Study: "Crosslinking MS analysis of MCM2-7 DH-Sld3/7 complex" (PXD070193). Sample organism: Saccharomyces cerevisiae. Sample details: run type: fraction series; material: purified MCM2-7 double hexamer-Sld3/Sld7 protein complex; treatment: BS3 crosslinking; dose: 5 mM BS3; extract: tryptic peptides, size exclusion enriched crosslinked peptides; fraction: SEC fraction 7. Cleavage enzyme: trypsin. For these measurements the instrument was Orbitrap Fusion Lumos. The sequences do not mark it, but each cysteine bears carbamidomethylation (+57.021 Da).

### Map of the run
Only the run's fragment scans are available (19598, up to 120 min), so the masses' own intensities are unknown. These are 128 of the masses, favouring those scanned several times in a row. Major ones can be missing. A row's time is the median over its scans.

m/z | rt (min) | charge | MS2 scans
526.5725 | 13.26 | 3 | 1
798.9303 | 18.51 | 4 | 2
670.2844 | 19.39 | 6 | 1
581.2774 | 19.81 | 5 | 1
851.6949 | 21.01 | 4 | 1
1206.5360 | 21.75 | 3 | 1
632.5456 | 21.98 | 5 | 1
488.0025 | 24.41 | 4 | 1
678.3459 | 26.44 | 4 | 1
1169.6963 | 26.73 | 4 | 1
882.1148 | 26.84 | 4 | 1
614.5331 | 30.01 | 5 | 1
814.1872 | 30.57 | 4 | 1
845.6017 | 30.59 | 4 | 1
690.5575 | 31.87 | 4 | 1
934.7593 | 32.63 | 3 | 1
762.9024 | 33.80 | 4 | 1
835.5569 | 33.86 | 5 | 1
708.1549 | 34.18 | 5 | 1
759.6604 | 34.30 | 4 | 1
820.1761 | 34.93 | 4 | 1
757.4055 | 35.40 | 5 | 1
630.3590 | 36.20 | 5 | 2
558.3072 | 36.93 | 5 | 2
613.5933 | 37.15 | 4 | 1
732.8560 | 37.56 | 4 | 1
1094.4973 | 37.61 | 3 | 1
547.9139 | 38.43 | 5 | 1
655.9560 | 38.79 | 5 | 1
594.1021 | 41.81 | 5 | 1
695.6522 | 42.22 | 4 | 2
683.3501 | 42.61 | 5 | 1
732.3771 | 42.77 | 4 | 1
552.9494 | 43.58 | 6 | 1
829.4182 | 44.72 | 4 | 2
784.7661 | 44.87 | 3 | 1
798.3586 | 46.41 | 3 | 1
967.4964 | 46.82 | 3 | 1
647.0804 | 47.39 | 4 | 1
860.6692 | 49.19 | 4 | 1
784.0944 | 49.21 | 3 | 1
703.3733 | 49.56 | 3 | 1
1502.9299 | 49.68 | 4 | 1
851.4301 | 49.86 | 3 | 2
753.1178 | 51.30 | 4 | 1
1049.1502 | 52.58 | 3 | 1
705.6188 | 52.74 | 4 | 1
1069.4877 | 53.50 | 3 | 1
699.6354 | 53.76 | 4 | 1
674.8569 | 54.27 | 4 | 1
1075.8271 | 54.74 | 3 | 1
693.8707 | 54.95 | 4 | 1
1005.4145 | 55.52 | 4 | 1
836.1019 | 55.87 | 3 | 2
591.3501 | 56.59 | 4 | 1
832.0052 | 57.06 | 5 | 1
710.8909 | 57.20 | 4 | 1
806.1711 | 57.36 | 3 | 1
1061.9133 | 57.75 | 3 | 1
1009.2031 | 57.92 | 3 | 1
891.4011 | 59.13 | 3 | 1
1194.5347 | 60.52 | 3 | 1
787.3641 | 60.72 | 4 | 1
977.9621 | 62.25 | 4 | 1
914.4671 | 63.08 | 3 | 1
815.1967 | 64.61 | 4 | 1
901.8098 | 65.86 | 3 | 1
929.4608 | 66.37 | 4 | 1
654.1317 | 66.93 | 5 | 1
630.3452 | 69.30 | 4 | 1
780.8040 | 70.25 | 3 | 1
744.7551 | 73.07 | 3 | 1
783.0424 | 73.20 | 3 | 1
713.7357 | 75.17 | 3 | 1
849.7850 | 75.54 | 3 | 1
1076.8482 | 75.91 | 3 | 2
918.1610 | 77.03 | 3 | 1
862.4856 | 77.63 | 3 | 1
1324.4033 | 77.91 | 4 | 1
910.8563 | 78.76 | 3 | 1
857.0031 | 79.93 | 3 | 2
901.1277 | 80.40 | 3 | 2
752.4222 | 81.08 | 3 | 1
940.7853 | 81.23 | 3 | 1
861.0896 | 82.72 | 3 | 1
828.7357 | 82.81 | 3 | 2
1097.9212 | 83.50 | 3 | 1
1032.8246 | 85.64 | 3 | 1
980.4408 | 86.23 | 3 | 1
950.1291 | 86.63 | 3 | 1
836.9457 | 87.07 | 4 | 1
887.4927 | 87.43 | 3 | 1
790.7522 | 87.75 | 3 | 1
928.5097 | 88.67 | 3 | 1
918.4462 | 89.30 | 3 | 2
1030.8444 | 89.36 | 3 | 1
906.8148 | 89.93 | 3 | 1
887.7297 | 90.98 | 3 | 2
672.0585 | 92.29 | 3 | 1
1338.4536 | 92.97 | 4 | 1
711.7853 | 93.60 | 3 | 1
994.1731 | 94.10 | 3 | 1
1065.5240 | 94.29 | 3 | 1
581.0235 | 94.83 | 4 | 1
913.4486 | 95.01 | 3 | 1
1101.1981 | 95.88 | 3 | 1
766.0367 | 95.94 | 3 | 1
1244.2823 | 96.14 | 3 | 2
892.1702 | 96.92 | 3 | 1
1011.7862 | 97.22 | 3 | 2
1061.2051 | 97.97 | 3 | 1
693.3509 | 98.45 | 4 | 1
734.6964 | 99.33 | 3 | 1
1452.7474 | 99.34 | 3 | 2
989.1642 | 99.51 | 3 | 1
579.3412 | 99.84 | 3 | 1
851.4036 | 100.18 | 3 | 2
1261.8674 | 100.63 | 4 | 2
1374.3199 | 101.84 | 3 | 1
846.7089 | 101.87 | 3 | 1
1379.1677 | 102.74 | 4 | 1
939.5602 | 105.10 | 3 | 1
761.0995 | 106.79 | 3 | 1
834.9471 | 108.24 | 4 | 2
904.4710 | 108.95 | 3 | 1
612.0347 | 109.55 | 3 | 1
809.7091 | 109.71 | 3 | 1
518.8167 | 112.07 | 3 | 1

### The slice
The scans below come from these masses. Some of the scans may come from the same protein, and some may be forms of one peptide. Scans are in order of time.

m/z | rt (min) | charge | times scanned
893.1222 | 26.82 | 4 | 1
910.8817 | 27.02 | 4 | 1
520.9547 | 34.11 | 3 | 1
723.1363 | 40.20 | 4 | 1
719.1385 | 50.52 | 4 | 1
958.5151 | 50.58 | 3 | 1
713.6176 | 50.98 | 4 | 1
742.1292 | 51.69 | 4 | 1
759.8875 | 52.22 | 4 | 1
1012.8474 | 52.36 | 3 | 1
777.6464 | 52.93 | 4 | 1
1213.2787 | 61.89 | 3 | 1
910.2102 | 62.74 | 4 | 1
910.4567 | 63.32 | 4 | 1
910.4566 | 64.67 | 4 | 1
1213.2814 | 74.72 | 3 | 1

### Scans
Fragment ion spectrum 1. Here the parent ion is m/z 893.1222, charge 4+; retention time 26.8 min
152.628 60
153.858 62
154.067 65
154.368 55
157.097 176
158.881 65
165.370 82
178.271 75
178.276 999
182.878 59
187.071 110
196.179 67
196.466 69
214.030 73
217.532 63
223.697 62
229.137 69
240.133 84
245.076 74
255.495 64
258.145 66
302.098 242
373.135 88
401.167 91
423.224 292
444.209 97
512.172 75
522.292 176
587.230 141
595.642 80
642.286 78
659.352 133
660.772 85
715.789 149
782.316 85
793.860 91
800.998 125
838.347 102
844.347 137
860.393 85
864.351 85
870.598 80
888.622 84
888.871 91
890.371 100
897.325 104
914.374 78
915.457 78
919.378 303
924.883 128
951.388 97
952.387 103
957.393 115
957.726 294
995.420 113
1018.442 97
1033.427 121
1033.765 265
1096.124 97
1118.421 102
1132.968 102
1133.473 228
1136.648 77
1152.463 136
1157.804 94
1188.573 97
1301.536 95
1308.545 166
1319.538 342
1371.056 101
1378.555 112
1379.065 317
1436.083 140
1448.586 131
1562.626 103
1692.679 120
Fragment matches: 157.097 is b2; 258.145 is a3; 302.098 is internal GED; 373.135 is internal ENE; 401.167 is b4; 423.224 is y3; 522.292 is y4; 587.230 is b6; 659.352 is y5; 715.789 is y12-18(2+); 800.998 is y22(3+); 888.622 is p-18(4+); 888.871 is p-17(4+); 890.371 is b18(2+); 919.378 is y25(3+); 951.388 is y17-17(2+); 957.393 is y26(3+); 957.726 is y26(3+) 13C; 995.420 is b20-18(2+); 1018.442 is y8; 1033.427 is y28(3+); 1033.765 is y28(3+) 13C; 1133.473 is y9; 1152.463 is b11-17; 1301.536 is y11-18; 1319.538 is y11; 1378.555 is y25(2+); 1379.065 is y25(2+) 13C; 1448.586 is y12; 1562.626 is y13
Best candidate: VGEDADINPEEHSNSGAGVENEGEDDEDHVFEK [almost certain, 99%]

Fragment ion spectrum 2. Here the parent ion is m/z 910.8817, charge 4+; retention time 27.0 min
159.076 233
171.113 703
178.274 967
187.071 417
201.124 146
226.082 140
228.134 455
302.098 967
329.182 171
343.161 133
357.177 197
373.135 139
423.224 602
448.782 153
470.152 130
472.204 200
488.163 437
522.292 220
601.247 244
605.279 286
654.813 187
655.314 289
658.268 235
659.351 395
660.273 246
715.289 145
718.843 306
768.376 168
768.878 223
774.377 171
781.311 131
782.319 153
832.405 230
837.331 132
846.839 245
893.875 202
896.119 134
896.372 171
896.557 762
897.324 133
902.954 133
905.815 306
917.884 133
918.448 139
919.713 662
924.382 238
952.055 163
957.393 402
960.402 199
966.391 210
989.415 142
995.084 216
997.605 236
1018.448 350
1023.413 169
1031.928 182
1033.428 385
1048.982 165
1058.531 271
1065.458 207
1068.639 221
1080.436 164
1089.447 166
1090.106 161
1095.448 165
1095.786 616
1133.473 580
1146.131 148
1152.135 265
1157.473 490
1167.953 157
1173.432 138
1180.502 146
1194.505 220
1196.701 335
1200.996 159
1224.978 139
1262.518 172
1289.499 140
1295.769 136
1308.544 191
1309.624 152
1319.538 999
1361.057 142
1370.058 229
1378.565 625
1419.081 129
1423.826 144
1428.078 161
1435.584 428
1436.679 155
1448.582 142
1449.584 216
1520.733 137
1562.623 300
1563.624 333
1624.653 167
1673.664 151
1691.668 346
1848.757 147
Compared with scan 1, this peptide measures about 71.04 Da heavier. Shared peaks include scan 1's y8, y9, y11, y12, y13, y25(2+), y26(3+) and y28(3+). Moved by the same mass: scan 1's b2 to 228.134 (b3 here), b4 to 472.204 (b5 here), b6 to 658.268 (b7 here).
Fragment matches: 159.076 is internal GE-28; 171.113 is b2; 187.071 is internal GE; 228.134 is b3; 302.098 is internal GED; 329.182 is a4; 343.161 is internal DIN; 357.177 is b4; 373.135 is internal ENE; 423.224 is y3; 472.204 is b5; 522.292 is y4; 658.268 is b7; 659.351 is y5; 660.273 is y11(2+); 774.377 is y6; 837.331 is y14-18(2+); 924.382 is y16(2+); 957.393 is y26(3+); 995.084 is y27(3+); 1018.448 is y8; 1023.413 is y19-17(2+); 1031.928 is y19(2+); 1033.428 is y28(3+); 1080.436 is y20-17(2+); 1095.448 is y30(3+); 1095.786 is y30(3+) 13C; 1133.473 is y9; 1157.473 is y32(3+); 1200.996 is y22(2+); 1262.518 is y10; 1319.538 is y11; 1370.058 is y25-17(2+); 1378.565 is y25(2+); 1435.584 is y26(2+); 1448.582 is y12; 1449.584 is y12 13C; 1562.623 is y13; 1563.624 is y13 13C; 1673.664 is y14-18; 1691.668 is y14
Best candidate: AVGEDADINPEEHSNSGAGVENEGEDDEDHVFEK [almost certain, 99%]

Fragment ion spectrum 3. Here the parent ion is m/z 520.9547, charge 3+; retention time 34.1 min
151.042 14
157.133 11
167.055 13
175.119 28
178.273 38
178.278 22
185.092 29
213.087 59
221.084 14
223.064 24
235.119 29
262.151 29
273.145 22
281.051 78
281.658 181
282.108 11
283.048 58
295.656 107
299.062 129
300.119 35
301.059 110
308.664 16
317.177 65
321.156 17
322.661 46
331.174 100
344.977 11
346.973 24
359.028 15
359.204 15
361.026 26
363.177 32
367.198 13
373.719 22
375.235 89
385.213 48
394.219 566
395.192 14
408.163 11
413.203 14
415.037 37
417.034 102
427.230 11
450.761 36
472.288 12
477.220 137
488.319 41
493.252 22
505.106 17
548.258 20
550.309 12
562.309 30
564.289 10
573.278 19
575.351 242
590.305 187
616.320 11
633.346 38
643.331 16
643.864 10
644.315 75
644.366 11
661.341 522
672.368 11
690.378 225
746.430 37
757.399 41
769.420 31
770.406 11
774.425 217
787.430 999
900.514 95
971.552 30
Fragment matches: 175.119 is y1; 185.092 is internal PD-28; 213.087 is internal PD; 235.119 is b2; 262.151 is y2; 282.108 is internal PDS-18; 295.656 is b5(2+); 300.119 is internal PDS; 322.661 is b6-17(2+); 331.174 is b6(2+); 363.177 is b3; 375.235 is y3; 385.213 is y7-18(2+); 394.219 is y7(2+); 413.203 is internal LPDS; 427.230 is internal QNIA; 450.761 is y8(2+); 477.220 is b4; 488.319 is y4; 493.252 is internal HQNI; 562.309 is a5; 573.278 is b5-17; 575.351 is y5; 590.305 is b5; 633.346 is a6; 643.331 is b6-18; 644.315 is b6-17; 661.341 is b6; 672.368 is y6-18; 690.378 is y6; 746.430 is a7; 757.399 is b7-17; 769.420 is y7-18; 770.406 is y7-17; 774.425 is b7; 787.430 is y7; 900.514 is y8; 971.552 is y9
Best candidate: PHQNIALPDSLLSR [almost certain, 99%]

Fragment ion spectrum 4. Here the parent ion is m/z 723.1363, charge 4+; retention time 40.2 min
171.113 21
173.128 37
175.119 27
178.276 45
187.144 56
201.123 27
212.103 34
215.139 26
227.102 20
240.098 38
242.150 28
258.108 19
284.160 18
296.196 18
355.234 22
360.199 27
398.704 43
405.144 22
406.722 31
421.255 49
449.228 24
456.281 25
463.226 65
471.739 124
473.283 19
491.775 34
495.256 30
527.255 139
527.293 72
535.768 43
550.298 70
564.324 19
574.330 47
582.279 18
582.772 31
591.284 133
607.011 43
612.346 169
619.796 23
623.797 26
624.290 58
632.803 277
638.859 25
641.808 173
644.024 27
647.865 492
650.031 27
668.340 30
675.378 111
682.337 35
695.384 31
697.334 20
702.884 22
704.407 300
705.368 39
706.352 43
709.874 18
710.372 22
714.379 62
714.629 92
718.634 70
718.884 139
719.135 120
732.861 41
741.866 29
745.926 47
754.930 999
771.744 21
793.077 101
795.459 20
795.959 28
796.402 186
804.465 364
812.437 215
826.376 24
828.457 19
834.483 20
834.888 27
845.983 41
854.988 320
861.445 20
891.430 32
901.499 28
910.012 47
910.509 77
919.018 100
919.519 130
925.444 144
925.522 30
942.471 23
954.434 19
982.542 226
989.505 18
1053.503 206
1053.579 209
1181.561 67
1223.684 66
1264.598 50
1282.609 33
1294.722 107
Fragment matches: 171.113 is b2; 173.128 is internal TV-28; 175.119 is y1; 187.144 is internal TI-28; 201.123 is internal TV; 215.139 is internal TI; 240.098 is internal EQ-18; 242.150 is internal AK[Acetyl]; 258.108 is internal EQ; 355.234 is internal IAK[Acetyl]; 360.199 is y3; 398.704 is b7(2+); 405.144 is internal M[Oxidation]EQ; 406.722 is y7(2+); 421.255 is b4; 456.281 is internal TIAK[Acetyl]; 463.226 is b8(2+); 473.283 is y4; 491.775 is y9(2+); 527.255 is b9(2+); 527.293 is y10(2+); 550.298 is b5; 574.330 is y5; 582.279 is b10-18(2+); 582.772 is b10-17(2+); 591.284 is b10(2+); 612.346 is y11(2+); 632.803 is b11-18(2+); 638.859 is y12-18(2+); 641.808 is b11(2+); 647.865 is y12(2+); 675.378 is y6; 682.337 is b12-18(2+); 704.407 is y13(2+); 718.634 is p-18(4+); 718.884 is p-17(4+); 719.135 is p-17(4+) 13C; 732.861 is b13-18(2+); 741.866 is b13(2+); 745.926 is y14-18(2+); 754.930 is y14(2+); 795.459 is y15-18(2+); 795.959 is y15-18(2+) 13C; 796.402 is b7; 804.465 is y15(2+); 812.437 is y7; 845.983 is y16-18(2+); 854.988 is y16(2+); 861.445 is b8-64; 910.012 is y17-18(2+); 910.509 is y17-17(2+); 919.018 is y17(2+); 919.519 is y17(2+) 13C; 925.444 is b8; 925.522 is y8; 982.542 is y9; 989.505 is b9-64; 1053.503 is b9; 1053.579 is y10; 1181.561 is b10; 1223.684 is y11; 1264.598 is b11-18; 1282.609 is b11; 1294.722 is y12
Best candidate: VAIHEVM[Oxidation]EQQTVTIAK[Acetyl]AGIHTTLNAR [highly likely, 90%]

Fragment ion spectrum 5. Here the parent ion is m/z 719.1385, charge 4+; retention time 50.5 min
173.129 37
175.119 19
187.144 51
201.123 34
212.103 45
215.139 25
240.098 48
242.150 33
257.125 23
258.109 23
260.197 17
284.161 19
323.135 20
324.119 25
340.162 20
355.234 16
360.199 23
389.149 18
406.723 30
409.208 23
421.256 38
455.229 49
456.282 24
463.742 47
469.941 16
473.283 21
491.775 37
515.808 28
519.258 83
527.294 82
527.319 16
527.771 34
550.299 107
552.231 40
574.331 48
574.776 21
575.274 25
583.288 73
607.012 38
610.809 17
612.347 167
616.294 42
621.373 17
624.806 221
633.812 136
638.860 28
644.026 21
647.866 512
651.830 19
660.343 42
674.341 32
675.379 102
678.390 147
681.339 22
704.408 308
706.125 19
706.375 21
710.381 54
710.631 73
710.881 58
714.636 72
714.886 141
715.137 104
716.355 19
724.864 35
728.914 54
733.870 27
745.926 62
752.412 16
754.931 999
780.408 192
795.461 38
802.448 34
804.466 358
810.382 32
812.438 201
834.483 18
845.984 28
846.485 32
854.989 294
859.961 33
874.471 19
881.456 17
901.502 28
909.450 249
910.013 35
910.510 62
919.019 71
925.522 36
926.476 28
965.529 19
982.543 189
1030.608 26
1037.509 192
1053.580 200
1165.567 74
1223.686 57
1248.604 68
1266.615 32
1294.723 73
Compared with scan 4, the neutral mass is about 15.99 Da lighter. Shared peaks include that scan's y11(2+), y12, y12(2+), y13(2+), y14(2+), y15(2+), y16(2+) and y17(2+). Shifted by that mass, divided by the ion's charge: that scan's b7 to 780.408, b8 to 909.450, b8(2+) to 455.229, b9 to 1037.509, b9(2+) to 519.258.
Fragment matches: 173.129 is internal TV-28; 175.119 is y1; 187.144 is internal TI-28; 201.123 is internal TV; 215.139 is internal TI; 240.098 is internal EQ-18; 242.150 is internal AK[Acetyl]; 257.125 is internal QQ; 258.109 is internal EQ; 340.162 is internal HTT; 355.234 is internal IAK[Acetyl]; 360.199 is y3; 389.149 is internal MEQ; 406.723 is y7(2+); 421.256 is b4; 455.229 is b8(2+); 456.282 is internal TIAK[Acetyl]; 469.941 is y13(3+); 473.283 is y4; 491.775 is y9(2+); 519.258 is b9(2+); 527.294 is y10(2+); 550.299 is b5; 574.331 is y5; 574.776 is b10-17(2+); 575.274 is b10-17(2+) 13C; 583.288 is b10(2+); 612.347 is y11(2+); 624.806 is b11-18(2+); 633.812 is b11(2+); 638.860 is y12-18(2+); 647.866 is y12(2+); 674.341 is b12-18(2+); 675.379 is y6; 704.408 is y13(2+); 714.636 is p-18(4+); 714.886 is p-17(4+); 715.137 is p-17(4+) 13C; 724.864 is b13-18(2+); 733.870 is b13(2+); 745.926 is y14-18(2+); 752.412 is a7; 754.931 is y14(2+); 780.408 is b7; 795.461 is y15-18(2+); 804.466 is y15(2+); 812.438 is y7; 845.984 is y16-18(2+); 846.485 is y16-18(2+) 13C; 854.989 is y16(2+); 881.456 is a8; 909.450 is b8; 910.013 is y17-18(2+); 910.510 is y17-17(2+); 919.019 is y17(2+); 925.522 is y8; 982.543 is y9; 1037.509 is b9; 1053.580 is y10; 1165.567 is b10; 1223.686 is y11; 1248.604 is b11-18; 1266.615 is b11; 1294.723 is y12
Best candidate: VAIHEVMEQQTVTIAK[Acetyl]AGIHTTLNAR [highly likely, 90%]

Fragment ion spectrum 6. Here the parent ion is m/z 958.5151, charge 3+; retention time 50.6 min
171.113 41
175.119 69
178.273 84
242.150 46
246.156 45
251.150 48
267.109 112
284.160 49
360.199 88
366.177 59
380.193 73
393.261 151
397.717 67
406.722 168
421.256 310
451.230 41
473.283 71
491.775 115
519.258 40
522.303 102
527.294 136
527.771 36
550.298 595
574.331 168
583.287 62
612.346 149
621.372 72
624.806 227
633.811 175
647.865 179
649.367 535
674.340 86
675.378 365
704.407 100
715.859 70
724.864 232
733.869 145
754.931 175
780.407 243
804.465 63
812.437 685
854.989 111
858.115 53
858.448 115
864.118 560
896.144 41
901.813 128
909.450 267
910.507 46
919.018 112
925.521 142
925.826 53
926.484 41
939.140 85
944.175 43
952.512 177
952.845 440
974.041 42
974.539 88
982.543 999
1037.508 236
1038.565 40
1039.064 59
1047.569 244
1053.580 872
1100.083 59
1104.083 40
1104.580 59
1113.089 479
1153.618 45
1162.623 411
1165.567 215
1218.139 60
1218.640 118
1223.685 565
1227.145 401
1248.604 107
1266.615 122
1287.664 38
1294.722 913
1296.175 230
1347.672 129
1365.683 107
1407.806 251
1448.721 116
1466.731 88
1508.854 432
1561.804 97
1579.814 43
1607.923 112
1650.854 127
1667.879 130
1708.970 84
The same neutral mass as scan 5, at another charge and at about the same time. The peaks in common include scan 5's y11(2+), y12, y12(2+), y13(2+), y14(2+), y15(2+), y16(2+) and y17(2+).
Fragment matches: 171.113 is b2; 175.119 is y1; 242.150 is internal AK[Acetyl]; 246.156 is y2; 251.150 is internal IH; 267.109 is internal HE; 360.199 is y3; 366.177 is internal HEV; 380.193 is internal IHE; 393.261 is a4; 397.717 is y7-18(2+); 406.722 is y7(2+); 421.256 is b4; 451.230 is internal AIHE; 473.283 is y4; 491.775 is y9(2+); 519.258 is b9(2+); 522.303 is a5; 527.294 is y10(2+); 550.298 is b5; 574.331 is y5; 583.287 is b10(2+); 612.346 is y11(2+); 621.372 is a6; 624.806 is b11-18(2+); 633.811 is b11(2+); 647.865 is y12(2+); 649.367 is b6; 674.340 is b12-18(2+); 675.378 is y6; 704.407 is y13(2+); 724.864 is b13-18(2+); 733.869 is b13(2+); 754.931 is y14(2+); 780.407 is b7; 804.465 is y15(2+); 812.437 is y7; 854.989 is y16(2+); 864.118 is y23(3+); 901.813 is y24(3+); 909.450 is b8; 910.507 is y17-17(2+); 919.018 is y17(2+); 925.521 is y8; 952.512 is p-18(3+); 952.845 is p-17(3+); 974.041 is y18-18(2+); 974.539 is y18-17(2+); 982.543 is y9; 1037.508 is b9; 1038.565 is y19-18(2+); 1039.064 is y19-17(2+); 1047.569 is y19(2+); 1053.580 is y10; 1100.083 is b20(2+); 1104.083 is y20-18(2+); 1104.580 is y20-17(2+); 1113.089 is y20(2+); 1153.618 is y21-18(2+); 1162.623 is y21(2+); 1165.567 is b10; 1218.139 is y22-18(2+); 1218.640 is y22-17(2+); 1223.685 is y11; 1227.145 is y22(2+); 1248.604 is b11-18; 1266.615 is b11; 1294.722 is y12; 1347.672 is b12-18; 1365.683 is b12; 1407.806 is y13; 1448.721 is b13-18; 1466.731 is b13; 1508.854 is y14; 1561.804 is b14-18; 1579.814 is b14; 1607.923 is y15; 1650.854 is b15; 1708.970 is y16
Best candidate: VAIHEVMEQQTVTIAK[Acetyl]AGIHTTLNAR [highly likely, 90%]

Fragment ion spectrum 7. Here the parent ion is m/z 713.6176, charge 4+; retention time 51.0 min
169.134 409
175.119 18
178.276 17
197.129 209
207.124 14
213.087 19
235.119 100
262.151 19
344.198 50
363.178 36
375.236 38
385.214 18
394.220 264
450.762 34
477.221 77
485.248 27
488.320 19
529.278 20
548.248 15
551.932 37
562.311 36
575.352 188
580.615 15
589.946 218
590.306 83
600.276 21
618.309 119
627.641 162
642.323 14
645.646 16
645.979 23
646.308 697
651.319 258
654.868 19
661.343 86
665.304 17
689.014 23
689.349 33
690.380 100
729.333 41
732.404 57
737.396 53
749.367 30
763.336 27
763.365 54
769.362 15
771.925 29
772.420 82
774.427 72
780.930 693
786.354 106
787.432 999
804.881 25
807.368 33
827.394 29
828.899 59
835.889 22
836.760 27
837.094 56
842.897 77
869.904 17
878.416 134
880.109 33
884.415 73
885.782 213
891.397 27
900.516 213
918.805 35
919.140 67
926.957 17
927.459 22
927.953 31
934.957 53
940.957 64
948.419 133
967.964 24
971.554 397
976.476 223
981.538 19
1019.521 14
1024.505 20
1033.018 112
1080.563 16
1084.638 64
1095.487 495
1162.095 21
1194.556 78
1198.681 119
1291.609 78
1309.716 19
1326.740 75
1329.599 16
Relative to scan 3, this peptide measures about 1290.60 Da heavier. The peaks in common include that scan's y4, y5, y6, y7, y7(2+), y8, y8(2+) and y9. Shifted by that mass, divided by the ion's charge: scan 3's b5(2+) to 940.957 (b16(2+) here), b6(2+) to 976.476 (b17(2+) here).
Fragment matches: 169.134 is a2; 175.119 is y1; 197.129 is b2; 207.124 is internal PH-28; 213.087 is internal DP; 235.119 is internal PH; 262.151 is y2; 344.198 is b3; 363.178 is internal PHQ; 375.236 is y3; 385.214 is y7-18(2+); 394.220 is y7(2+); 450.762 is y8(2+); 477.221 is internal PHQN; 485.248 is internal DVNR; 488.320 is y4; 529.278 is b5; 551.932 is b14(3+); 575.352 is y5; 589.946 is b15(3+); 590.306 is internal PHQNI; 627.641 is b16(3+); 646.308 is b11(2+); 651.319 is b17(3+); 654.868 is y12-18(2+); 661.343 is internal PHQNIA; 689.014 is b18(3+); 689.349 is b18(3+) 13C; 690.380 is y6; 732.404 is y13(2+); 763.365 is b13(2+); 771.925 is y14-18(2+); 772.420 is y14-17(2+); 780.930 is y14(2+); 787.432 is y7; 807.368 is b7; 827.394 is b14(2+); 836.760 is y22(3+); 837.094 is y22(3+) 13C; 884.415 is b15(2+); 885.782 is y23(3+); 900.516 is y8; 918.805 is y24(3+); 919.140 is y24(3+) 13C; 940.957 is b16(2+); 967.964 is b17-17(2+); 971.554 is y9; 976.476 is b17(2+); 1024.505 is b18-17(2+); 1033.018 is b18(2+); 1080.563 is y19(2+); 1084.638 is y10; 1162.095 is y20(2+); 1198.681 is y11; 1291.609 is b11; 1309.716 is y12-17; 1326.740 is y12
Best candidate: PVFGQYDVNRDPHQNIALPDSLLSR [almost certain, 99%]

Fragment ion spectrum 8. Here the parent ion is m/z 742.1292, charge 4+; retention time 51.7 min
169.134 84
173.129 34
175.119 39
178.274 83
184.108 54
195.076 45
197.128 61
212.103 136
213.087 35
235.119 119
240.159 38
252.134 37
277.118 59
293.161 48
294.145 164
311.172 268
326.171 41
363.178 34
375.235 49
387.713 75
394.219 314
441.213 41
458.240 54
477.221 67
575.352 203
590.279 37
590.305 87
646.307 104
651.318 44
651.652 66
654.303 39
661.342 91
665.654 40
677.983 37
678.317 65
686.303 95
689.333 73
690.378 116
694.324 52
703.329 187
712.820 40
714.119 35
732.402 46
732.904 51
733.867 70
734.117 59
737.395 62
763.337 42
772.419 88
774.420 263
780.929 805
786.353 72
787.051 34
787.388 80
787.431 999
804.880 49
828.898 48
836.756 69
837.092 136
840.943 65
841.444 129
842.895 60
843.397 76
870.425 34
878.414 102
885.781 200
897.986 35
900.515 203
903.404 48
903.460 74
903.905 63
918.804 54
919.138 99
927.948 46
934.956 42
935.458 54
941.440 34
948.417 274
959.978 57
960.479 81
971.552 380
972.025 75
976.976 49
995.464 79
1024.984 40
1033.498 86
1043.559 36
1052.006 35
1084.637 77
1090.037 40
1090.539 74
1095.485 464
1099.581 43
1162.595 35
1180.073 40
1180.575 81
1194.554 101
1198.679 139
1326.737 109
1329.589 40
Relative to scan 7, this peptide measures about 114.05 Da heavier. Recurring here: that scan's y10, y11, y12, y13(2+), y14(2+), y22(3+), y23(3+) and y24(3+). Moved by the same mass, divided by the ion's charge: scan 7's b2 to 311.172 (b3 here), b3 to 458.240 (b4 here), b11(2+) to 703.329 (b12(2+) here), b15(2+) to 941.440 (b16(2+) here), b16(3+) to 665.654 (b17(3+) here).
Fragment matches: 169.134 is internal PV-28; 175.119 is y1; 184.108 is a2; 195.076 is b2-17; 197.128 is internal PV; 212.103 is b2; 213.087 is internal DP; 235.119 is internal PH; 293.161 is b3-18; 294.145 is b3-17; 311.172 is b3; 326.171 is internal LPD; 363.178 is internal PHQ; 375.235 is y3; 394.219 is y7(2+); 441.213 is b4-17; 458.240 is b4; 477.221 is internal PHQN; 575.352 is y5; 590.305 is internal PHQNI; 661.342 is internal PHQNIA; 665.654 is b17(3+); 689.333 is b18(3+); 690.378 is y6; 694.324 is b12-18(2+); 703.329 is b12(2+); 732.402 is y13(2+); 732.904 is y13(2+) 13C; 772.419 is y14-17(2+); 780.929 is y14(2+); 787.431 is y7; 836.756 is y22(3+); 837.092 is y22(3+) 13C; 885.781 is y23(3+); 900.515 is y8; 903.404 is b8-18; 918.804 is y24(3+); 919.138 is y24(3+) 13C; 941.440 is b16(2+); 971.552 is y9; 1024.984 is b18-17(2+); 1033.498 is b18(2+); 1084.637 is y10; 1090.037 is b19(2+); 1090.539 is b19(2+) 13C; 1198.679 is y11; 1326.737 is y12
Best candidate: NPVFGQYDVNRDPHQNIALPDSLLSR [almost certain, 99%]

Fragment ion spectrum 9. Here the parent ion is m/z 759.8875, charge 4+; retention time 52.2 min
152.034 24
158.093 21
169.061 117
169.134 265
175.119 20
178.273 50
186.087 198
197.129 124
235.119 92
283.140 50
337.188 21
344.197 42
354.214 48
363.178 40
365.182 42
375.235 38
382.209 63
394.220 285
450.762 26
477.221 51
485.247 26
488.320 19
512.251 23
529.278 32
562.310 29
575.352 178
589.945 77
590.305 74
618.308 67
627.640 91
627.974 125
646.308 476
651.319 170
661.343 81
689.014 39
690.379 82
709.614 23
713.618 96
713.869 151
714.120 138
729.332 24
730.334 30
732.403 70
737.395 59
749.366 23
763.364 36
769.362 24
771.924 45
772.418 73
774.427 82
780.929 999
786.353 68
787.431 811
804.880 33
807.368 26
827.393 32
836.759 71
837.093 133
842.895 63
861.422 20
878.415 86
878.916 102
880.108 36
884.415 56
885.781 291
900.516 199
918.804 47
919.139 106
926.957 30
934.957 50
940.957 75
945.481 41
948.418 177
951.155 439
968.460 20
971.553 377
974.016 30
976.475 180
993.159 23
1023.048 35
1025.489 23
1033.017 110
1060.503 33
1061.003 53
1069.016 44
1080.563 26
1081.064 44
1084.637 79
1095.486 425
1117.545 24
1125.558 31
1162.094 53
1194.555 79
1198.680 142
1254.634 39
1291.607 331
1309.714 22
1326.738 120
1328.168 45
Against scan 8, the neutral mass is about 71.03 Da heavier. Recurring here: that scan's y10, y11, y12, y13(2+), y14(2+), y22(3+), y23(3+) and y24(3+). Moved by the same mass, divided by the ion's charge: that scan's b2 to 283.140 (b3 here), b3 to 382.209 (b4 here), b4 to 529.278 (b5 here), b18(2+) to 1069.016 (b19(2+) here), b19(2+) to 1125.558 (b20(2+) here).
Fragment matches: 158.093 is a2; 169.061 is b2-17; 169.134 is internal PV-28; 175.119 is y1; 186.087 is b2; 197.129 is internal PV; 235.119 is internal PH; 283.140 is b3; 344.197 is internal PVF; 354.214 is a4; 363.178 is internal PHQ; 365.182 is b4-17; 375.235 is y3; 382.209 is b4; 394.220 is y7(2+); 450.762 is y8(2+); 477.221 is internal PHQN; 485.247 is internal DVNR; 488.320 is y4; 512.251 is b5-17; 529.278 is b5; 575.352 is y5; 590.305 is internal PHQNI; 661.343 is internal PHQNIA; 690.379 is y6; 713.618 is y25(4+); 713.869 is y25(4+) 13C; 714.120 is y25(4+) 13C2; 730.334 is b13-17(2+); 732.403 is y13(2+); 771.924 is y14-18(2+); 772.418 is y14-17(2+); 780.929 is y14(2+); 787.431 is y7; 836.759 is y22(3+); 837.093 is y22(3+) 13C; 885.781 is y23(3+); 900.516 is y8; 918.804 is y24(3+); 919.139 is y24(3+) 13C; 951.155 is y25(3+); 971.553 is y9; 1023.048 is y18(2+); 1060.503 is b19-17(2+); 1061.003 is b19-17(2+) 13C; 1069.016 is b19(2+); 1080.563 is y19(2+); 1081.064 is y19(2+) 13C; 1084.637 is y10; 1125.558 is b20(2+); 1162.094 is y20(2+); 1198.680 is y11; 1254.634 is y22(2+); 1309.714 is y12-17; 1326.738 is y12; 1328.168 is y23(2+)
Best candidate: ANPVFGQYDVNRDPHQNIALPDSLLSR [almost certain, 99%]

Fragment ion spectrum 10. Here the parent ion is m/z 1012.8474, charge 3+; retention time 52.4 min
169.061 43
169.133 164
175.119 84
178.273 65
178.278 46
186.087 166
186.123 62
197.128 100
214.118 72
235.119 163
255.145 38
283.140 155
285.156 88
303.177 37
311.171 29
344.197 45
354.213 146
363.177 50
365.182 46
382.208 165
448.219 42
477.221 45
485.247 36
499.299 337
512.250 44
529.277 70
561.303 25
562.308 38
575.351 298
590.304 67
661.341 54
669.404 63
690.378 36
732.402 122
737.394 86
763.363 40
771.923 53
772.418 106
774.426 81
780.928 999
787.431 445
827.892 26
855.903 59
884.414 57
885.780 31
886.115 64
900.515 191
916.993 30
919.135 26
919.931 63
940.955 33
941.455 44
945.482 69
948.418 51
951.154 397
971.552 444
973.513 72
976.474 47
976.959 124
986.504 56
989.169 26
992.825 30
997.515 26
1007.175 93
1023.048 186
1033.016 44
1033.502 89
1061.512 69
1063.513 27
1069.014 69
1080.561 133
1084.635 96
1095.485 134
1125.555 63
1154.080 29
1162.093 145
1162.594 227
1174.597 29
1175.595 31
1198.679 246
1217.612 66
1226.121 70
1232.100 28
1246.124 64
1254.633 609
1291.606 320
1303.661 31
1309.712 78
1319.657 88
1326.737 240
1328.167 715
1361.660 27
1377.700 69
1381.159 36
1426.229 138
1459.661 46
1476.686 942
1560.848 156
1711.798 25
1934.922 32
The same neutral mass as scan 9, at another charge and at about the same time. Recurring here: that scan's y13(2+), y14(2+), y18(2+), y19(2+), y20(2+), y22(2+), y23(2+) and y25(3+).
Fragment matches: 169.061 is b2-17; 169.133 is internal PV-28; 175.119 is y1; 186.087 is b2; 186.123 is internal VN-28; 197.128 is internal PV; 214.118 is internal VN; 235.119 is internal PH; 255.145 is a3; 283.140 is b3; 311.171 is internal NPV; 344.197 is internal PVF; 354.213 is a4; 363.177 is internal PHQ; 365.182 is b4-17; 382.208 is b4; 477.221 is internal PHQN; 485.247 is internal DVNR; 512.250 is b5-17; 529.277 is b5; 575.351 is y5; 590.304 is internal PHQNI; 661.341 is internal PHQNIA; 690.378 is y6; 732.402 is y13(2+); 771.923 is y14-18(2+); 772.418 is y14-17(2+); 780.928 is y14(2+); 787.431 is y7; 855.903 is b15(2+); 900.515 is y8; 919.931 is b16(2+); 951.154 is y25(3+); 971.552 is y9; 973.513 is y17(2+); 976.959 is b17(2+); 989.169 is y26(3+); 1007.175 is p-17(3+); 1023.048 is y18(2+); 1033.502 is b18(2+); 1069.014 is b19(2+); 1080.561 is y19(2+); 1084.635 is y10; 1125.555 is b20(2+); 1162.093 is y20(2+); 1162.594 is y20(2+) 13C; 1198.679 is y11; 1217.612 is y21-17(2+); 1226.121 is y21(2+); 1246.124 is y22-17(2+); 1254.633 is y22(2+); 1309.712 is y12-17; 1319.657 is y23-17(2+); 1326.737 is y12; 1328.167 is y23(2+); 1361.660 is b12; 1377.700 is y24(2+); 1426.229 is y25(2+); 1459.661 is b13-17; 1476.686 is b13; 1560.848 is y14
Best candidate: ANPVFGQYDVNRDPHQNIALPDSLLSR [almost certain, 98%]

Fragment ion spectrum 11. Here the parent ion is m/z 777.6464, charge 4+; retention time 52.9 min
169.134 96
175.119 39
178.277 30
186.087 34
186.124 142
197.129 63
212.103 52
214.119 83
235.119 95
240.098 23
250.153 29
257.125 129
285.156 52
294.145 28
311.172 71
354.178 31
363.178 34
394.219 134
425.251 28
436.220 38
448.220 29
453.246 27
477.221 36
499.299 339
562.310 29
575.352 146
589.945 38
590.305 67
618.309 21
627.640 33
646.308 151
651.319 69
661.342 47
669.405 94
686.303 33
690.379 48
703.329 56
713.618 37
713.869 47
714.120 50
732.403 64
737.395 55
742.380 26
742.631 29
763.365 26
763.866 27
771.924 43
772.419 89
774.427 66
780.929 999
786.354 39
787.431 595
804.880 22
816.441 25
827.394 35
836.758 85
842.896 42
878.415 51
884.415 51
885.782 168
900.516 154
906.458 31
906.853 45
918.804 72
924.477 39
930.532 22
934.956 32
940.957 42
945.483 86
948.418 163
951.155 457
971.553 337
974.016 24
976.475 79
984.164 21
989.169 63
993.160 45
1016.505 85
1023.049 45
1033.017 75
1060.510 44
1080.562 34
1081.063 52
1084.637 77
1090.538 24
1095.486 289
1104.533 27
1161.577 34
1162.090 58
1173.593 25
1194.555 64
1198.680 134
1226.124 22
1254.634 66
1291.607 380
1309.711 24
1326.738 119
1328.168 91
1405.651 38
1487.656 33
Relative to scan 9, this peptide measures about 71.04 Da heavier. The peaks in common include scan 9's y20(2+), y22(2+), y22(3+), y23(2+), y23(3+), y24(3+), y25(3+) and y25(4+). Shifted by that mass, divided by the ion's charge: scan 9's b2 to 257.125 (b3 here), b3 to 354.178 (b4 here), b4 to 453.246 (b5 here), b19(2+) to 1104.533 (b20(2+) here).
Fragment matches: 169.134 is internal PV-28; 175.119 is y1; 186.087 is internal AN; 186.124 is internal VN-28; 197.129 is internal PV; 212.103 is internal NP; 214.119 is internal VN; 235.119 is internal PH; 240.098 is b3-17; 257.125 is b3; 311.172 is internal NPV; 354.178 is b4; 363.178 is internal PHQ; 394.219 is y7(2+); 425.251 is a5; 436.220 is b5-17; 453.246 is b5; 477.221 is internal PHQN; 575.352 is y5; 590.305 is internal PHQNI; 661.342 is internal PHQNIA; 690.379 is y6; 713.618 is y25(4+); 713.869 is y25(4+) 13C; 714.120 is y25(4+) 13C2; 732.403 is y13(2+); 771.924 is y14-18(2+); 772.419 is y14-17(2+); 780.929 is y14(2+); 787.431 is y7; 836.758 is y22(3+); 885.782 is y23(3+); 900.516 is y8; 918.804 is y24(3+); 951.155 is y25(3+); 971.553 is y9; 989.169 is y26(3+); 1023.049 is y18(2+); 1060.510 is b19-17(2+); 1080.562 is y19(2+); 1081.063 is y19(2+) 13C; 1084.637 is y10; 1104.533 is b20(2+); 1162.090 is y20(2+); 1198.680 is y11; 1226.124 is y21(2+); 1254.634 is y22(2+); 1309.711 is y12-17; 1326.738 is y12; 1328.168 is y23(2+)
Best candidate: AANPVFGQYDVNRDPHQNIALPDSLLSR [almost certain, 99%]

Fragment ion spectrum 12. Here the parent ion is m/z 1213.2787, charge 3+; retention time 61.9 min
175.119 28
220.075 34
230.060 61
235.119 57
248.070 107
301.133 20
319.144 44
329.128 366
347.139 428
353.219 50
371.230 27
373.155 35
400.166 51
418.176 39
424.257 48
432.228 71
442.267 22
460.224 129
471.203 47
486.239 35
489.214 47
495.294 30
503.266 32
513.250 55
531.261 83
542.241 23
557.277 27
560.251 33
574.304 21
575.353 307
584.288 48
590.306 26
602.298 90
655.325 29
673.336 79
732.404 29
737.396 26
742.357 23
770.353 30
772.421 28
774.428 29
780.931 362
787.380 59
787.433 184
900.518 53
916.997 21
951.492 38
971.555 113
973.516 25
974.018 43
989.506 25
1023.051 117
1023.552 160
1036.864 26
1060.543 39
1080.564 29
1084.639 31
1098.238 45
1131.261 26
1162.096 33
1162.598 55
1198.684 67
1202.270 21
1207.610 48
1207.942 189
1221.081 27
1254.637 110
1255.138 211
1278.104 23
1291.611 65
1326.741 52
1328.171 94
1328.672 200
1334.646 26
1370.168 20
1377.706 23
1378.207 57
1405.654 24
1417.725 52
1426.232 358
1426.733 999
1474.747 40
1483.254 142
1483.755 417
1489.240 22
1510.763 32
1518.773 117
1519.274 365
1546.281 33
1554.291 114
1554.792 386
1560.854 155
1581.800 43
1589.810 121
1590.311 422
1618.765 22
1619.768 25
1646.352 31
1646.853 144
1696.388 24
Relative to scan 11, the neutral mass is about 530.26 Da heavier. Recurring here: scan 11's y12, y13(2+), y14(2+), y18(2+), y19(2+), y20(2+), y22(2+) and y23(2+). Shifted by that mass: scan 11's b3 to 787.380 (b8 here).
Fragment matches: 175.119 is y1; 220.075 is a2; 230.060 is b2-18; 235.119 is internal PH; 248.070 is b2; 319.144 is a3; 329.128 is b3-18; 347.139 is b3; 371.230 is internal SVIA; 432.228 is a4; 460.224 is b4; 503.266 is a5; 513.250 is b5-18; 531.261 is b5; 574.304 is a6; 575.353 is y5; 584.288 is b6-18; 590.306 is internal PHQNI; 602.298 is b6; 655.325 is b7-18; 673.336 is b7; 732.404 is y13(2+); 770.353 is b8-17; 772.421 is y14-17(2+); 780.931 is y14(2+); 787.380 is b8; 787.433 is y7; 900.518 is y8; 971.555 is y9; 973.516 is y17(2+); 974.018 is y17(2+) 13C; 1023.051 is y18(2+); 1023.552 is y18(2+) 13C; 1080.564 is y19(2+); 1084.639 is y10; 1162.096 is y20(2+); 1162.598 is y20(2+) 13C; 1198.684 is y11; 1207.610 is p-17(3+); 1207.942 is p-17(3+) 13C; 1254.637 is y22(2+); 1255.138 is y22(2+) 13C; 1326.741 is y12; 1328.171 is y23(2+); 1328.672 is y23(2+) 13C; 1377.706 is y24(2+); 1378.207 is y24(2+) 13C; 1417.725 is y25-17(2+); 1426.232 is y25(2+); 1426.733 is y25(2+) 13C; 1483.254 is y26(2+); 1483.755 is y26(2+) 13C; 1518.773 is y27(2+); 1519.274 is y27(2+) 13C; 1554.291 is y28(2+); 1554.792 is y28(2+) 13C; 1560.854 is y14; 1589.810 is y29(2+); 1590.311 is y29(2+) 13C; 1646.352 is y30(2+)
Best candidate: CSVIAAANPVFGQYDVNRDPHQNIALPDSLLSR [almost certain, 99%]

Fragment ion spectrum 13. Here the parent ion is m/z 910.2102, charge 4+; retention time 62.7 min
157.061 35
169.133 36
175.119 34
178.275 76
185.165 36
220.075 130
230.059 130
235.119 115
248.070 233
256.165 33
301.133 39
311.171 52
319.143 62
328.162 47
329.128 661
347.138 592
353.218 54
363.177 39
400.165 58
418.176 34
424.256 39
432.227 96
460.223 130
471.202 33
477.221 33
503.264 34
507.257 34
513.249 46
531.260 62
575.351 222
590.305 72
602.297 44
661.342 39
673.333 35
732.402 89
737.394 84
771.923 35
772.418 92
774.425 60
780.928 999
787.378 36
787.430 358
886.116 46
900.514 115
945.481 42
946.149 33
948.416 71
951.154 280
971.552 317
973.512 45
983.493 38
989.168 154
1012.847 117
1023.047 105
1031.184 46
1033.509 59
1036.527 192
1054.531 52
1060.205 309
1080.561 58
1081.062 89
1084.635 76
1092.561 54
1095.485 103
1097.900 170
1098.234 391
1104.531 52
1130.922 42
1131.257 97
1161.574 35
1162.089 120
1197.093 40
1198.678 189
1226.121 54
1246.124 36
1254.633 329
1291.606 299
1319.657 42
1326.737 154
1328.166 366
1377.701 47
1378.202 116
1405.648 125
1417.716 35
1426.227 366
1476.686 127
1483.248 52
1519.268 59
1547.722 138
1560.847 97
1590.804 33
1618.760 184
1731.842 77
Same neutral mass as scan 12, in a different charge state. Shared peaks include scan 12's y17(2+), y18(2+), y19(2+), y20(2+), y22(2+), y23(2+), y24(2+) and y26(2+).
Fragment matches: 175.119 is y1; 220.075 is a2; 230.059 is b2-18; 235.119 is internal PH; 248.070 is b2; 256.165 is internal IAA; 311.171 is internal NPV; 319.143 is a3; 328.162 is internal AAAN; 329.128 is b3-18; 347.138 is b3; 363.177 is internal PHQ; 432.227 is a4; 460.223 is b4; 477.221 is internal PHQN; 503.264 is a5; 513.249 is b5-18; 531.260 is b5; 575.351 is y5; 590.305 is internal PHQNI; 602.297 is b6; 661.342 is internal PHQNIA; 673.333 is b7; 732.402 is y13(2+); 771.923 is y14-18(2+); 772.418 is y14-17(2+); 780.928 is y14(2+); 787.378 is b8; 787.430 is y7; 900.514 is y8; 971.552 is y9; 973.512 is y17(2+); 983.493 is b10; 989.168 is y26(3+); 1012.847 is y27(3+); 1023.047 is y18(2+); 1036.527 is y28(3+); 1060.205 is y29(3+); 1080.561 is y19(2+); 1081.062 is y19(2+) 13C; 1084.635 is y10; 1097.900 is y30(3+); 1098.234 is y30(3+) 13C; 1130.922 is y31(3+); 1131.257 is y31(3+) 13C; 1162.089 is y20(2+); 1198.678 is y11; 1226.121 is y21(2+); 1246.124 is y22-17(2+); 1254.633 is y22(2+); 1319.657 is y23-17(2+); 1326.737 is y12; 1328.166 is y23(2+); 1377.701 is y24(2+); 1378.202 is y24(2+) 13C; 1483.248 is y26(2+); 1560.847 is y14
Best candidate: CSVIAAANPVFGQYDVNRDPHQNIALPDSLLSR [almost certain, 99%]

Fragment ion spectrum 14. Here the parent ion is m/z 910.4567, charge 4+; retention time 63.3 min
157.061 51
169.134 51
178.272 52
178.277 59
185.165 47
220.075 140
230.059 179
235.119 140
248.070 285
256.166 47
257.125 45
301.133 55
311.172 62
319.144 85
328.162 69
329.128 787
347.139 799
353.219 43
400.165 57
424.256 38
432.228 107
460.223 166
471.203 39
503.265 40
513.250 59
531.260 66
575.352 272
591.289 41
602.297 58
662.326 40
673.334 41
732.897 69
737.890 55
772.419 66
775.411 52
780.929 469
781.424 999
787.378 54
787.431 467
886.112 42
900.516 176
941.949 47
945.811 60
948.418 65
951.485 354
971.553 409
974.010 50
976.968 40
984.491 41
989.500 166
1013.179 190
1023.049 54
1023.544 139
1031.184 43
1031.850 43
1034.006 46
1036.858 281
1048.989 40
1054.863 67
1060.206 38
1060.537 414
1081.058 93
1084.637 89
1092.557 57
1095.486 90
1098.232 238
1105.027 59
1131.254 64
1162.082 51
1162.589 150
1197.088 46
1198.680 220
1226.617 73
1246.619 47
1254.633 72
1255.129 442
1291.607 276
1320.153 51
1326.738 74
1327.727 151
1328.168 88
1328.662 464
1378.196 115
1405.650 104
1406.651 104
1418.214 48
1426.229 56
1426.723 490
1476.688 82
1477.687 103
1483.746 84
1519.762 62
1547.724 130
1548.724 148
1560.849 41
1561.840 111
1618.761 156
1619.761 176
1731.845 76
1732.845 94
Compared with scan 12, this peptide measures about 0.98 Da heavier. The peaks in common include scan 12's b7, b8, y5, y7, y8, y9, y10 and y11. Shifted by that mass, divided by the ion's charge: scan 12's y12 to 1327.727, y13(2+) to 732.897, y14 to 1561.840, y14(2+) to 781.424, y17(2+) to 974.010.
Fragment matches: 220.075 is a2; 230.059 is b2-18; 235.119 is internal PH; 248.070 is b2; 256.166 is internal IAA; 257.125 is internal AAN; 311.172 is internal NPV; 319.144 is a3; 328.162 is internal AAAN; 329.128 is b3-18; 347.139 is b3; 432.228 is a4; 460.223 is b4; 503.265 is a5; 513.250 is b5-18; 531.260 is b5; 575.352 is y5; 591.289 is internal PHQ[Deamidated]NI; 602.297 is b6; 662.326 is internal PHQ[Deamidated]NIA; 673.334 is b7; 732.897 is y13(2+); 772.419 is y14-18(2+); 781.424 is y14(2+); 787.378 is b8; 787.431 is y7; 886.112 is y23(3+); 900.516 is y8; 951.485 is y25(3+); 971.553 is y9; 974.010 is y17(2+); 989.500 is y26(3+); 1013.179 is y27(3+); 1023.544 is y18(2+); 1036.858 is y28(3+); 1060.537 is y29(3+); 1081.058 is y19(2+); 1084.637 is y10; 1098.232 is y30(3+); 1131.254 is y31(3+); 1162.589 is y20(2+); 1198.680 is y11; 1226.617 is y21(2+); 1246.619 is y22-17(2+); 1255.129 is y22(2+); 1320.153 is y23-17(2+); 1327.727 is y12; 1328.662 is y23(2+); 1378.196 is y24(2+); 1418.214 is y25-17(2+); 1426.723 is y25(2+); 1483.746 is y26(2+); 1561.840 is y14; 1732.845 is b32(2+)
Best candidate: CSVIAAANPVFGQYDVNRDPHQ[Deamidated]NIALPDSLLSR [highly likely, 85%]; or CSVIAAANPVFGQYDVN[Deamidated]RDPHQNIALPDSLLSR [less likely, 10%]

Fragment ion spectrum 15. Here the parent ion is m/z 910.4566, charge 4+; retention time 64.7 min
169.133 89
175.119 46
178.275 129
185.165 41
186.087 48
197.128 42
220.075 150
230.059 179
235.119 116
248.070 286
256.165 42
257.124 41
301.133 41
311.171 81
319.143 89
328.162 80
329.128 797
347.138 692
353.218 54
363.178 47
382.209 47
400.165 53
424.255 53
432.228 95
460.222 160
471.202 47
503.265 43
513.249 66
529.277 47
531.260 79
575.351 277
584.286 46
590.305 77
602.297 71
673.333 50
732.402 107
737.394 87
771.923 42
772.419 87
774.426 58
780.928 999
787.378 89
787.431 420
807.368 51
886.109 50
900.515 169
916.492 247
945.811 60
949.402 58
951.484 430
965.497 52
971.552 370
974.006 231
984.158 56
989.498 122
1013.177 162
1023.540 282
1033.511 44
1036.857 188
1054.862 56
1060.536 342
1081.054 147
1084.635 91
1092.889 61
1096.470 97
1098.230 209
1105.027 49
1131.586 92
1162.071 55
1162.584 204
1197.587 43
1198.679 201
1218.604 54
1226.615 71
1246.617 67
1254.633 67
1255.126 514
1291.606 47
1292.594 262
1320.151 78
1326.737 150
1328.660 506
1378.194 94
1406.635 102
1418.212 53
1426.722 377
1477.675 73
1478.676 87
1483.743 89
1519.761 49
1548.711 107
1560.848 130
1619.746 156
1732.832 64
Same precursor as scan 14. A modification may sit on another residue here, which would move the fragments between the two sites. The peaks in common include that scan's y25(2+), y25(3+), y26(2+), y26(3+), y27(3+), y28(3+), y29(3+) and y30(3+).
Fragment matches: 169.133 is internal PV-28; 175.119 is y1; 186.087 is internal AN; 197.128 is internal PV; 220.075 is a2; 230.059 is b2-18; 235.119 is internal PH; 248.070 is b2; 256.165 is internal IAA; 257.124 is internal AAN; 311.171 is internal NPV; 319.143 is a3; 328.162 is internal AAAN; 329.128 is b3-18; 347.138 is b3; 363.178 is internal PHQ; 382.209 is internal ANPV; 432.228 is a4; 460.222 is b4; 503.265 is a5; 513.249 is b5-18; 529.277 is internal PVFGQ; 531.260 is b5; 575.351 is y5; 584.286 is b6-18; 590.305 is internal PHQNI; 602.297 is b6; 673.333 is b7; 732.402 is y13(2+); 771.923 is y14-18(2+); 772.419 is y14-17(2+); 780.928 is y14(2+); 787.378 is b8; 787.431 is y7; 886.109 is y23(3+); 900.515 is y8; 916.492 is y16(2+); 951.484 is y25(3+); 971.552 is y9; 974.006 is y17(2+); 989.498 is y26(3+); 1013.177 is y27(3+); 1023.540 is y18(2+); 1036.857 is y28(3+); 1060.536 is y29(3+); 1081.054 is y19(2+); 1084.635 is y10; 1098.230 is y30(3+); 1162.584 is y20(2+); 1198.679 is y11; 1226.615 is y21(2+); 1246.617 is y22-17(2+); 1255.126 is y22(2+); 1320.151 is y23-17(2+); 1326.737 is y12; 1328.660 is y23(2+); 1378.194 is y24(2+); 1418.212 is y25-17(2+); 1426.722 is y25(2+); 1483.743 is y26(2+); 1560.848 is y14
Best candidate: CSVIAAANPVFGQYDVN[Deamidated]RDPHQNIALPDSLLSR [highly likely, 95%]

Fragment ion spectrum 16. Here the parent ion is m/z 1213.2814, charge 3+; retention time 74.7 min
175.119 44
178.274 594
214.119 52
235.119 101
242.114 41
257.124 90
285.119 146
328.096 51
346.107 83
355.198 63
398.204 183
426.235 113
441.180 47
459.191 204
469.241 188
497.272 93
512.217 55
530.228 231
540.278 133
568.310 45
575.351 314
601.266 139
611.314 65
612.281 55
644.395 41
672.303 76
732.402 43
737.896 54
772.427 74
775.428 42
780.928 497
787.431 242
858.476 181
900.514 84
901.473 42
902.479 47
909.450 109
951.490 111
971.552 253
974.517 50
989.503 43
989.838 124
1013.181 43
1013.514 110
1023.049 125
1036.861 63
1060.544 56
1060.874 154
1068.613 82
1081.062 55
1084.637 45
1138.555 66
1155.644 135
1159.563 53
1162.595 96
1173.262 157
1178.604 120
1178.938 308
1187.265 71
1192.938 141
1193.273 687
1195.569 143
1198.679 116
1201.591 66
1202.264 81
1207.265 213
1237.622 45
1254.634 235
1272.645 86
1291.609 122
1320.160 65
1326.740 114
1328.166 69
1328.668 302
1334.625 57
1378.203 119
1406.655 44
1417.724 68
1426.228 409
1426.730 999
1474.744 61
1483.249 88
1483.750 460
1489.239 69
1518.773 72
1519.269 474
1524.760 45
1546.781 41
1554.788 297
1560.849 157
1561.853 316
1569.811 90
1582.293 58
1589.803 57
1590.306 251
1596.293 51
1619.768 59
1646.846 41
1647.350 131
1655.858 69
Same precursor as scan 12, but 13 min later. Shared peaks include that scan's y14, y14(2+), y18(2+), y22(2+), y23(2+), y26(2+), y27(2+) and y29(2+).
Fragment matches: 175.119 is y1; 214.119 is internal AAA; 257.124 is internal AAN; 575.351 is y5; 732.402 is y13(2+); 780.928 is y14(2+); 787.431 is y7; 900.514 is y8; 971.552 is y9; 1023.049 is y18(2+); 1084.637 is y10; 1198.679 is y11; 1207.265 is p-18(3+); 1254.634 is y22(2+); 1326.740 is y12; 1328.166 is y23(2+); 1417.724 is y25-17(2+); 1483.249 is y26(2+); 1518.773 is y27(2+); 1560.849 is y14; 1589.803 is y29(2+)
Best candidate: CSVIAAANPVFGQYDVNRDPHQNIALPDSLLSR [almost certain, 99%]

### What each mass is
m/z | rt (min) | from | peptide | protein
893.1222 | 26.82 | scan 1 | VGEDADINPEEHSNSGAGVENEGEDDEDHVFEK | MCM3
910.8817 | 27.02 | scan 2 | AVGEDADINPEEHSNSGAGVENEGEDDEDHVFEK | MCM3
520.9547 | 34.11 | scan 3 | PHQNIALPDSLLSR | MCM3
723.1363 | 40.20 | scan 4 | VAIHEVM[Oxidation]EQQTVTIAK[Acetyl]AGIHTTLNAR | MCM3
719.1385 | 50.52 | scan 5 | VAIHEVMEQQTVTIAK[Acetyl]AGIHTTLNAR | MCM3
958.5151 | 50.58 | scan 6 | VAIHEVMEQQTVTIAK[Acetyl]AGIHTTLNAR | MCM3
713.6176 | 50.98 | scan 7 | PVFGQYDVNRDPHQNIALPDSLLSR | MCM3
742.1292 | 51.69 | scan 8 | NPVFGQYDVNRDPHQNIALPDSLLSR | MCM3
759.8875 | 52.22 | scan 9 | ANPVFGQYDVNRDPHQNIALPDSLLSR | MCM3
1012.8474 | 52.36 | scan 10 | ANPVFGQYDVNRDPHQNIALPDSLLSR | MCM3
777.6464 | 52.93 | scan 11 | AANPVFGQYDVNRDPHQNIALPDSLLSR | MCM3
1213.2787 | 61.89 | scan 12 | CSVIAAANPVFGQYDVNRDPHQNIALPDSLLSR | MCM3
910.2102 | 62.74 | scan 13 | CSVIAAANPVFGQYDVNRDPHQNIALPDSLLSR | MCM3
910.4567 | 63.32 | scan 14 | CSVIAAANPVFGQYDVNRDPHQ[Deamidated]NIALPDSLLSR (site uncertain) | MCM3
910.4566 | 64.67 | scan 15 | CSVIAAANPVFGQYDVN[Deamidated]RDPHQNIALPDSLLSR | MCM3
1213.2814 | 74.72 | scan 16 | CSVIAAANPVFGQYDVNRDPHQNIALPDSLLSR | MCM3

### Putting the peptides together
- Scans 1, 2, 3, 4, 5, 6, 7, 8, 9, 10, 11, 12, 13, 14, 15 and 16: 9 peptides of DNA replication licensing factor MCM3 (MCM3, P24279). These scans cover residues 484-542 and 591-624 of its 971 residues.